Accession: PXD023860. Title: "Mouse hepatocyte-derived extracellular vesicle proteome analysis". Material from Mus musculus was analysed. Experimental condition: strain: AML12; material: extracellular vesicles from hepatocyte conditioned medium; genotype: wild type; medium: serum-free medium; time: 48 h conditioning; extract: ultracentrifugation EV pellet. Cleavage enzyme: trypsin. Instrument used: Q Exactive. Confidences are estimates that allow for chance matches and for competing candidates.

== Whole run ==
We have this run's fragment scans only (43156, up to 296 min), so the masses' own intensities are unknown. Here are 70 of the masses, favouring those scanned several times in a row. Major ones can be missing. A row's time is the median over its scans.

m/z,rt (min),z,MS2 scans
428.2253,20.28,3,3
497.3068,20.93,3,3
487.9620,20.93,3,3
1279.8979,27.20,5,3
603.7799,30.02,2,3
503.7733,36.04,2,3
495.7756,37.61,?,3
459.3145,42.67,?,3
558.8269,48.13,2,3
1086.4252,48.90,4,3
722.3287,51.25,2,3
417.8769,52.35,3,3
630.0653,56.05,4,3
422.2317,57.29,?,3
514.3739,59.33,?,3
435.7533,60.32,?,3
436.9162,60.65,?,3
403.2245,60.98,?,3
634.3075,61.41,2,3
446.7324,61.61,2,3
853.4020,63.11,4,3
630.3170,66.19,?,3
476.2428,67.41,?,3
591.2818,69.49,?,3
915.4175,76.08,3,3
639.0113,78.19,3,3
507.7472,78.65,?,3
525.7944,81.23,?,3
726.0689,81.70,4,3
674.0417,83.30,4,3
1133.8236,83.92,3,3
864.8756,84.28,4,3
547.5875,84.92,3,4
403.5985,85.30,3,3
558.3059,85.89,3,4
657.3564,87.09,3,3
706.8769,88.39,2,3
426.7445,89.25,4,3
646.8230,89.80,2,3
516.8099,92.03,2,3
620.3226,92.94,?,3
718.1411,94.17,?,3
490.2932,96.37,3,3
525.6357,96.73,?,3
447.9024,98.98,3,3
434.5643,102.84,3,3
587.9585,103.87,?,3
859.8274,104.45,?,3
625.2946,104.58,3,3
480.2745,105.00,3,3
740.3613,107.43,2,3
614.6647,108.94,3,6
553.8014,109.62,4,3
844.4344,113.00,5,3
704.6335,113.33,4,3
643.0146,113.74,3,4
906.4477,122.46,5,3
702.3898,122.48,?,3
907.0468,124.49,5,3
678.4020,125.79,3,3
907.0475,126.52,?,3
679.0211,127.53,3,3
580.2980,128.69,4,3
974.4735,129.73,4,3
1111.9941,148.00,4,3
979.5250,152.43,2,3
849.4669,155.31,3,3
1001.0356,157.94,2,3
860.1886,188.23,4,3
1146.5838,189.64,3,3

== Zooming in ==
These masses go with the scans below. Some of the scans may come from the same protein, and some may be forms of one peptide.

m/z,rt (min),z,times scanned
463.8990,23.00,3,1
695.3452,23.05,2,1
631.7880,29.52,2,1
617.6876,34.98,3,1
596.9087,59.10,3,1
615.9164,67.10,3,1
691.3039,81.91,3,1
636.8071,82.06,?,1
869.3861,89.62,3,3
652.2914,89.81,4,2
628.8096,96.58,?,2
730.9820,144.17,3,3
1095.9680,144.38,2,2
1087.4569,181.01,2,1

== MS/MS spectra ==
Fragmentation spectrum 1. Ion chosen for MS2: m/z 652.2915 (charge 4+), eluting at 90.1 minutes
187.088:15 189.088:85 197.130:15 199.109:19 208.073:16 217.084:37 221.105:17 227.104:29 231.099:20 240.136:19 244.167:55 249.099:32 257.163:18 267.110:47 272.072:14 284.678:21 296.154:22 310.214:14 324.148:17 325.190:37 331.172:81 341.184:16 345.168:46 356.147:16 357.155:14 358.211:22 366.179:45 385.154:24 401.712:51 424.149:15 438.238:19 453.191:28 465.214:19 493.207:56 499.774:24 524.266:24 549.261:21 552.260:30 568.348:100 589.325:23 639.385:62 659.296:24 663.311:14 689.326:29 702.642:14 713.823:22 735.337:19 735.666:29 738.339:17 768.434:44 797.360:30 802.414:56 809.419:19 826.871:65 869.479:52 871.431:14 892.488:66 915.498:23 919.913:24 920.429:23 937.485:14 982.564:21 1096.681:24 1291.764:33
ID: DTWVEHWPEAEEC[Carbamidomethyl]QDQKYQK
Match probability: 99%
Source protein: Complement C3 (C3, P01027)
Explained peaks:
ion	m/z
y3	438.238
y6	809.419
y7	937.485
y8(2+)	549.261
y11(2+)	713.823
y13(2+)	826.871
y14(2+)	919.913
y15(3+)	659.296
y17(3+)	735.337
y18(3+)	797.360
b2	217.084
y2-18	257.163
b3-18	385.154
a2	189.088
int. VEH	366.179
int. EHW	453.191
int. WVEH	552.260
y17(3+)+i	735.666

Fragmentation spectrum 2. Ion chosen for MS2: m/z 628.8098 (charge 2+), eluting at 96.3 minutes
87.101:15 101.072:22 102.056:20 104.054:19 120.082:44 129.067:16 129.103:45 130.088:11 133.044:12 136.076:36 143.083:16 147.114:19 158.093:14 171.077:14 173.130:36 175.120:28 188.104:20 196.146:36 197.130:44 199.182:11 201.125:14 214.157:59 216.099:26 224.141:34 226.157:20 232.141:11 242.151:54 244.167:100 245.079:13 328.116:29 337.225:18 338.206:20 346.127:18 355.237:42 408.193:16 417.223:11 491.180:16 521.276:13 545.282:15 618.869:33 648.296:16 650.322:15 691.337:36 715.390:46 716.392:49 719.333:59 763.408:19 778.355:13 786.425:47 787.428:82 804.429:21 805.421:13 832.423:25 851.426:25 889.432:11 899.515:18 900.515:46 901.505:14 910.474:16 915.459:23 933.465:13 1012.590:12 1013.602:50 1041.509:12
ID: NTMFLEIC[Carbamidomethyl]TK
Match probability: 90%
Source protein: Complement C3 (C3, P01027)
Explained peaks:
ion	m/z
y1	147.114
y3	408.193
y4	521.276
y5	650.322
y6	763.408
y7	910.474
y8	1041.509
b2	216.099
y1-18	129.103
y1-17	130.088
a2	188.104
E immonium	102.056
M immonium	104.054
F immonium	120.082
C(cam) immonium	133.044
Another precursor seems to contribute: QLLLAGLQNAGR, charge 2, m/z 627.37; its peaks: y1 175.120, y2 232.141, b2 242.151, b3 355.237, y4 417.223, y5 545.282, y7 715.390, y8 786.425, y9 899.515, y10 1012.590

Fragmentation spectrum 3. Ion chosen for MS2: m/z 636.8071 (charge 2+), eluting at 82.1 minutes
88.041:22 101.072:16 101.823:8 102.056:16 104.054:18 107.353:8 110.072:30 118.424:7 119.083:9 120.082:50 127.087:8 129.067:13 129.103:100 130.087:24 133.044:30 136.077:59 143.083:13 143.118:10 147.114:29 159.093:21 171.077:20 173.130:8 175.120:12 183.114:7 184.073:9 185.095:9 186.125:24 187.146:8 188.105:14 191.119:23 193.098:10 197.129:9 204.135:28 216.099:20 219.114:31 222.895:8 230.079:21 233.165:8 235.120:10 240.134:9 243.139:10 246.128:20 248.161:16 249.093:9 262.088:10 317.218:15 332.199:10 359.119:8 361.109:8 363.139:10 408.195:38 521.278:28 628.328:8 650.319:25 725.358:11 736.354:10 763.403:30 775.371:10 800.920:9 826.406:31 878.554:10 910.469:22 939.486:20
Compared with scan 2, this peptide measures about 15.99 Da heavier. Recurring here: scan 2's b2, y1, y3, y4, y5, y6 and y7.
ID: NTM[Oxidation]FLEIC[Carbamidomethyl]TK
Match probability: 99%
Source protein: Complement C3 (C3, P01027)
Explained peaks:
ion	m/z
y1	147.114
y2	248.161
y3	408.195
y4	521.278
y5	650.319
y6	763.403
y7	910.469
b2	216.099
b3	363.139
y1-18	129.103
y1-17	130.087
a2	188.105
E immonium	102.056
M immonium	104.054
F immonium	120.082
C(cam) immonium	133.044

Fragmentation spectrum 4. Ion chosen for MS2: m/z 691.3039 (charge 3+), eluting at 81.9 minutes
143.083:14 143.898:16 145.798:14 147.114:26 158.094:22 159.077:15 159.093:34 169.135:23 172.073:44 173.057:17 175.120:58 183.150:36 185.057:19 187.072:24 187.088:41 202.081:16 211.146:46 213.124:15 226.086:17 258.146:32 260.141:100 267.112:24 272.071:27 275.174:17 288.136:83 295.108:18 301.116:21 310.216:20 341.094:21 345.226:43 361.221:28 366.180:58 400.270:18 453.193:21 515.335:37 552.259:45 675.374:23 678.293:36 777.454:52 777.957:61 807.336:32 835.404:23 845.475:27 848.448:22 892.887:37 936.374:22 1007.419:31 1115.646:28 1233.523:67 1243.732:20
ID: TWVEHWPEAEEC[Carbamidomethyl]QDQK
Match probability: 99%
Source protein: Complement C3 (C3, P01027)
Explained peaks:
ion	m/z
y1	147.114
y2	275.174
y5	678.293
y6	807.336
y7	936.374
y8	1007.419
y10	1233.523
y14(2+)	892.887
b2	288.136
y2-17	258.146
y3-17(2+)	187.088
a2	260.141
int. VEH	366.180
int. EHW	453.193
int. WVEH	552.259
W immonium	159.093

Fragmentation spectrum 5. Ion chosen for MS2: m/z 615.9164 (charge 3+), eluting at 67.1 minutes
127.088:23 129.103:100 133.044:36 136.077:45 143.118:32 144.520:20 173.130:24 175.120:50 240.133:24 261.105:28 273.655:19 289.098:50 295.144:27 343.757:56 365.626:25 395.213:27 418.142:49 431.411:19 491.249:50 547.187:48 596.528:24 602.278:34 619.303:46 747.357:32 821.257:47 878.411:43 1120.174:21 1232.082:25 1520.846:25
ID: [Carbamidomethyl]-C[Carbamidomethyl]AEENC[Carbamidomethyl]FMQQSQEK
Match probability: 75%
Source protein: Complement C3 (C3, P01027), if the peptide is right
Explained peaks:
ion	m/z
y4	491.249
y5	619.303
y7	878.411
b2	289.098
b3	418.142
b4	547.187
b6	821.257
y1-18	129.103
y5-17	602.278
a2	261.105
C(cam) immonium	133.044

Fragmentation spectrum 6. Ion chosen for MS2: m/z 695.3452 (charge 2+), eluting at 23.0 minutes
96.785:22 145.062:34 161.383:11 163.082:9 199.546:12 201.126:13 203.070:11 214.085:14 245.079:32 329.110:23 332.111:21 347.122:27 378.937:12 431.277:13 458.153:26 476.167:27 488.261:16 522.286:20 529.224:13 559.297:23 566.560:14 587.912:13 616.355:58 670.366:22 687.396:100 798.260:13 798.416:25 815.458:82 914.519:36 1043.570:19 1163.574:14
ID: SGSDEVQAGQQRK
Match probability: 99%
Source protein: Complement C3 (C3, P01027)
Explained peaks:
ion	m/z
y3	431.277
y5	616.355
y6	687.396
y7	815.458
y8	914.519
y9	1043.570
y9(2+)	522.286
b2	145.062
b4	347.122
b5	476.167
y6-17	670.366
b3-18	214.085
b4-18	329.110
b5-18	458.153
int. SD	203.070
int. DE	245.079
int. SDE	332.111

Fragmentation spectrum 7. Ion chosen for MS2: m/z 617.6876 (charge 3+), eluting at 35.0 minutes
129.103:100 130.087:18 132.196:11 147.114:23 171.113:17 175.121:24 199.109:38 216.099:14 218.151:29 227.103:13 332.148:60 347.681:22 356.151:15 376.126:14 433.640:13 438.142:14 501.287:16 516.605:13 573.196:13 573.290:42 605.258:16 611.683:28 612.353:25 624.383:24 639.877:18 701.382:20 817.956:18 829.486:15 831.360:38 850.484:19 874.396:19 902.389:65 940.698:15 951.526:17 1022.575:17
ID: VSIRPAPETAKKPEEAK
Match probability: 99%
Source protein: Complement C3 (C3, P01027)
Explained peaks:
ion	m/z
y1	147.114
y2	218.151
y5	573.290
y6	701.382
y7	829.486
y9(2+)	501.287
b6	624.383
b8	850.484
b9	951.526
b10	1022.575
b12(2+)	639.877
y1-18	129.103
y1-17	130.087
prec-18(3+)	611.683

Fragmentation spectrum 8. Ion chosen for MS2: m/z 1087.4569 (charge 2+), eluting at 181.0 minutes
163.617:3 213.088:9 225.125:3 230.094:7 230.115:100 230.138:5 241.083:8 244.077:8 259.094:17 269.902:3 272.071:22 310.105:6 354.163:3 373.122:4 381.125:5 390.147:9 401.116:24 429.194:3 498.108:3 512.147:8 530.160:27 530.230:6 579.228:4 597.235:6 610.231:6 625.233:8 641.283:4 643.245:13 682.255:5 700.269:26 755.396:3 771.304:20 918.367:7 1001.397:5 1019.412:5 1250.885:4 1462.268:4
ID: [Gln->pyro-Glu]-QC[Carbamidomethyl]EELGAFTESMVVYGC[Carbamidomethyl]PN
Match probability: 99%
Source protein: Complement C3 (C3, P01027)
Explained peaks:
ion	m/z
y2	230.115
y3	390.147
y5	610.231
b2	272.071
b3	401.116
b4	530.160
b5	643.245
b6	700.269
b7	771.304
b8	918.367
b9	1019.412
y2-17	213.088
b4-18	512.147
b5-18	625.233
b6-18	682.255
a2	244.077
a3	373.122
int. EE-18	241.083
int. EE	259.094
int. YGC[Carbamidomethyl]	381.125

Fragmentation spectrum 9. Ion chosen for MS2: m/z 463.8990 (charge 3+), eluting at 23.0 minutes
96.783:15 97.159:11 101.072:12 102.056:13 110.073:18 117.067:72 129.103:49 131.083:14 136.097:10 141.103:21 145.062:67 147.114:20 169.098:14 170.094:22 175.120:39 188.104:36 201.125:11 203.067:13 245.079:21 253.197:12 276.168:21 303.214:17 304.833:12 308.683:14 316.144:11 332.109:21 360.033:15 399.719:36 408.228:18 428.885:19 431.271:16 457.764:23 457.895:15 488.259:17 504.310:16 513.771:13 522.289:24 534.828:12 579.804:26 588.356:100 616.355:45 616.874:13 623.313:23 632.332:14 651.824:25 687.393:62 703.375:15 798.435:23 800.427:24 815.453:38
The same neutral mass as scan 6, at another charge and at about the same time. Recurring here: scan 6's b2, y3, y5, y6, y7 and y9(2+).
ID: SGSDEVQAGQQRK
Match probability: 99%
Source protein: Complement C3 (C3, P01027)
Explained peaks:
ion	m/z
y1	147.114
y2	303.214
y3	431.271
y5	616.355
y5(2+)	308.683
y6	687.393
y7	815.453
y7(2+)	408.228
y8(2+)	457.764
y9(2+)	522.289
y10(2+)	579.804
y11(2+)	623.313
y12(2+)	651.824
b2	145.062
y1-18	129.103
y7-17	798.435
y7-17(2+)	399.719
y9-17(2+)	513.771
a2	117.067
prec-18(3+)	457.895
int. SD	203.067
int. DE	245.079
int. SDE	332.109
Q immonium	101.072
E immonium	102.056

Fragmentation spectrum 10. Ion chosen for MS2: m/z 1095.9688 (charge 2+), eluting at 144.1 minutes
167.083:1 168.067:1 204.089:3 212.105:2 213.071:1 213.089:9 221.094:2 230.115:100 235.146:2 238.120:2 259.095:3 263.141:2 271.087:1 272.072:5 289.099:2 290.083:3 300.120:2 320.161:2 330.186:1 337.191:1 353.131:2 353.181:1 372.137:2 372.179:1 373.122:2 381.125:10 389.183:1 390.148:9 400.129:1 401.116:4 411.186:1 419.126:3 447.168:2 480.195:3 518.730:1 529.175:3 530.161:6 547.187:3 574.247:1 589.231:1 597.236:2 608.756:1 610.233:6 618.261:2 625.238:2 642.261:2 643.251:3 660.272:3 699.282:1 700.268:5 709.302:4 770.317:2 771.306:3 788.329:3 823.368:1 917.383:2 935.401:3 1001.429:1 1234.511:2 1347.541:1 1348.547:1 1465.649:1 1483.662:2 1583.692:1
Against scan 8, the neutral mass is about 17.02 Da heavier. The peaks in common include scan 8's y2, y3 and y5. Moved by the same mass: that scan's b2 to 289.099, b4 to 547.187, b5 to 660.272, b7 to 788.329, b8 to 935.401.
ID: QC[Carbamidomethyl]EELGAFTESMVVYGC[Carbamidomethyl]PN
Match probability: 99%
Source protein: Complement C3 (C3, P01027)
Explained peaks:
ion	m/z
y2	230.115
y3	390.148
y4	447.168
y5	610.233
y6	709.302
b2	289.099
b4	547.187
b5	660.272
b7	788.329
b8	935.401
y2-18	212.105
y2-17	213.089
y3-18	372.137
y3-17	373.122
b2-18	271.087
b2-17	272.072
b3-18	400.129
b3-17	401.116
b4-18	529.175
b4-17	530.161
b5-18	642.261
b5-17	643.251
b6-18	699.282
b6-17	700.268
b7-18	770.317
b7-17	771.306
b8-18	917.383
b11-18	1234.511
int. YG	221.094
int. VY-28	235.146
int. EE	259.095
int. VY	263.141
int. C[Carbamidomethyl]E	290.083
int. AFT	320.161
int. MVV	330.186
int. EEL	372.179
int. YGC[Carbamidomethyl]	381.125
int. C[Carbamidomethyl]EE	419.126
int. VYGC[Carbamidomethyl]	480.195

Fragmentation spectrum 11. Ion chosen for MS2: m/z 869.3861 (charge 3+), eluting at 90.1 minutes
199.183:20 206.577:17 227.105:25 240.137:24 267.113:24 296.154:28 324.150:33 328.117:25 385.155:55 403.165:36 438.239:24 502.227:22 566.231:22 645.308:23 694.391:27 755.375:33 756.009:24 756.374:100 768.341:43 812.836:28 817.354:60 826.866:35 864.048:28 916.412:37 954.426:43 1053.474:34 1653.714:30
ID: DTWVEHWPEAEEC[Carbamidomethyl]QDQKYQK
Match probability: 90%
Source protein: Complement C3 (C3, P01027)
Explained peaks:
ion	m/z
y3	438.239
y5	694.391
y13(2+)	826.866
b3	403.165
b4	502.227
b6	768.341
b7	954.426
b3-18	385.155

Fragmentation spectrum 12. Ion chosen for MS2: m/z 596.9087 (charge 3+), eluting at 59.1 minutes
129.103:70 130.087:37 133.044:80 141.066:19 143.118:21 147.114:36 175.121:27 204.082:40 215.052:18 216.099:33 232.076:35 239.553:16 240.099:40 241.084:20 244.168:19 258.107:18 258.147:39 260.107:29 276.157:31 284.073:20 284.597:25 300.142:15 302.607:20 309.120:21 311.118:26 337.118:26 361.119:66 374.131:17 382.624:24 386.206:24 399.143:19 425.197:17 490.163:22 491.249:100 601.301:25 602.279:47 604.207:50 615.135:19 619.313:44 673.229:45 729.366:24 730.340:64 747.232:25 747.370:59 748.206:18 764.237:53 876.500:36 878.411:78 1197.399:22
ID: C[Carbamidomethyl]AEENC[Carbamidomethyl]FMQQSQEK
Match probability: 99%
Source protein: Complement C3 (C3, P01027)
Explained peaks:
ion	m/z
y1	147.114
y2	276.157
y4	491.249
y5	619.313
y6	747.370
y7	878.411
b2	232.076
b3	361.119
b4	490.163
b5	604.207
b6	764.237
y1-18	129.103
y1-17	130.087
y2-18	258.147
y3-18	386.206
y5-18	601.301
y5-17	602.279
y6-17	730.340
a1	133.044
a2	204.082
int. QS	216.099
int. MQ	260.107

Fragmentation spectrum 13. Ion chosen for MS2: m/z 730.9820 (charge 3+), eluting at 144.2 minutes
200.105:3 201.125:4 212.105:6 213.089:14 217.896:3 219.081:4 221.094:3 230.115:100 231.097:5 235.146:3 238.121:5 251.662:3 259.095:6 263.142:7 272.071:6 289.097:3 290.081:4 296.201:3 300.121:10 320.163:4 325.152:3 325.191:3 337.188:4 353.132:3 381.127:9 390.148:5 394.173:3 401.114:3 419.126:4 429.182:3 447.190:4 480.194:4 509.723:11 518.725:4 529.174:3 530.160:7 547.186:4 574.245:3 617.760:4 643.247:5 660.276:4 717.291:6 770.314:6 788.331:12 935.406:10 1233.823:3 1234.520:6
Same neutral mass as scan 10, in a different charge state and at about the same time. Recurring here: scan 10's b2, b4, b5, b7, b8, y2 and y3.
ID: QC[Carbamidomethyl]EELGAFTESMVVYGC[Carbamidomethyl]PN
Match probability: 90%
Source protein: Complement C3 (C3, P01027)
Explained peaks:
ion	m/z
y2	230.115
y3	390.148
b2	289.097
b4	547.186
b5	660.276
b6	717.291
b7	788.331
b8	935.406
y2-18	212.105
y2-17	213.089
b2-17	272.071
b3-17	401.114
b4-18	529.174
b4-17	530.160
b5-17	643.247
b7-18	770.314
b11-18	1234.520
int. SM	219.081
int. YG	221.094
int. VY-28	235.146
int. EE	259.095
int. VY	263.142
int. C[Carbamidomethyl]E	290.081
int. AFT	320.163
int. YGC[Carbamidomethyl]	381.127
int. C[Carbamidomethyl]EE	419.126
int. VYGC[Carbamidomethyl]	480.194

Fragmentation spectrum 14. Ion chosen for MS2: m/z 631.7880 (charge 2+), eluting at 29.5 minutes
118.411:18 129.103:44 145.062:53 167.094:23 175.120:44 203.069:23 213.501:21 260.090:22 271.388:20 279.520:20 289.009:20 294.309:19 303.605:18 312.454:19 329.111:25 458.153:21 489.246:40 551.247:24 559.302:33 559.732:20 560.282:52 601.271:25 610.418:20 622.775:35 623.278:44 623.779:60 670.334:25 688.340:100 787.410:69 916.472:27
Relative to scan 9, the neutral mass is about 127.11 Da lighter. Recurring here: scan 9's b2. Moved by the same mass: scan 9's y5 to 489.246 (y4 here), y6 to 560.282 (y5 here), y7 to 688.340 (y6 here).
ID: SGSDEVQAGQQ[Deamidated]R
Match probability: 60%
Competing matches: SGSDEVQAGQ[Deamidated]QR (prob. 35%)
Source protein: Complement C3 (C3, P01027)
Explained peaks (first sequence):
ion	m/z
y1	175.120
y4	489.246
y5	560.282
y6	688.340
y7	787.410
b2	145.062
y10-17(2+)	551.247
b4-18	329.111
b5-18	458.153
prec-17(2+)	623.278
int. SD	203.069
int. GSD	260.090
prec-17(2+)+i	623.779

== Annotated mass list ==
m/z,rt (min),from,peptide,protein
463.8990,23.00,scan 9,SGSDEVQAGQQRK,C3
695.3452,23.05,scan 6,SGSDEVQAGQQRK,C3
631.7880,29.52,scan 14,SGSDEVQAGQQ[Deamidated]R (site uncertain),C3
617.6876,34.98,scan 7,VSIRPAPETAKKPEEAK,C3
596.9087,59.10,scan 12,C[Carbamidomethyl]AEENC[Carbamidomethyl]FMQQSQEK,C3
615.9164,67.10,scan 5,[Carbamidomethyl]-C[Carbamidomethyl]AEENC[Carbamidomethyl]FMQQSQEK (uncertain),"C3, if the peptide is right"
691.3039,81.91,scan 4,TWVEHWPEAEEC[Carbamidomethyl]QDQK,C3
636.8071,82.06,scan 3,NTM[Oxidation]FLEIC[Carbamidomethyl]TK,C3
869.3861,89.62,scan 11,DTWVEHWPEAEEC[Carbamidomethyl]QDQKYQK,C3
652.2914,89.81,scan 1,DTWVEHWPEAEEC[Carbamidomethyl]QDQKYQK,C3
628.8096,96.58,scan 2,NTMFLEIC[Carbamidomethyl]TK,C3
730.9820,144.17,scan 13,QC[Carbamidomethyl]EELGAFTESMVVYGC[Carbamidomethyl]PN,C3
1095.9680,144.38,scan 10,QC[Carbamidomethyl]EELGAFTESMVVYGC[Carbamidomethyl]PN,C3
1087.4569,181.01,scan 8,[Gln->pyro-Glu]-QC[Carbamidomethyl]EELGAFTESMVVYGC[Carbamidomethyl]PN,C3

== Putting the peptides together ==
- Scans 1, 2, 3, 4, 6, 7, 8, 9, 10, 11, 12, 13 and 14: 8 peptides of Complement C3 (C3, P01027). These scans cover residues 1365-1391, 1513-1526, 1571-1583 and 1625-1663 of its 1663 residues. Scan 5 may belong here too.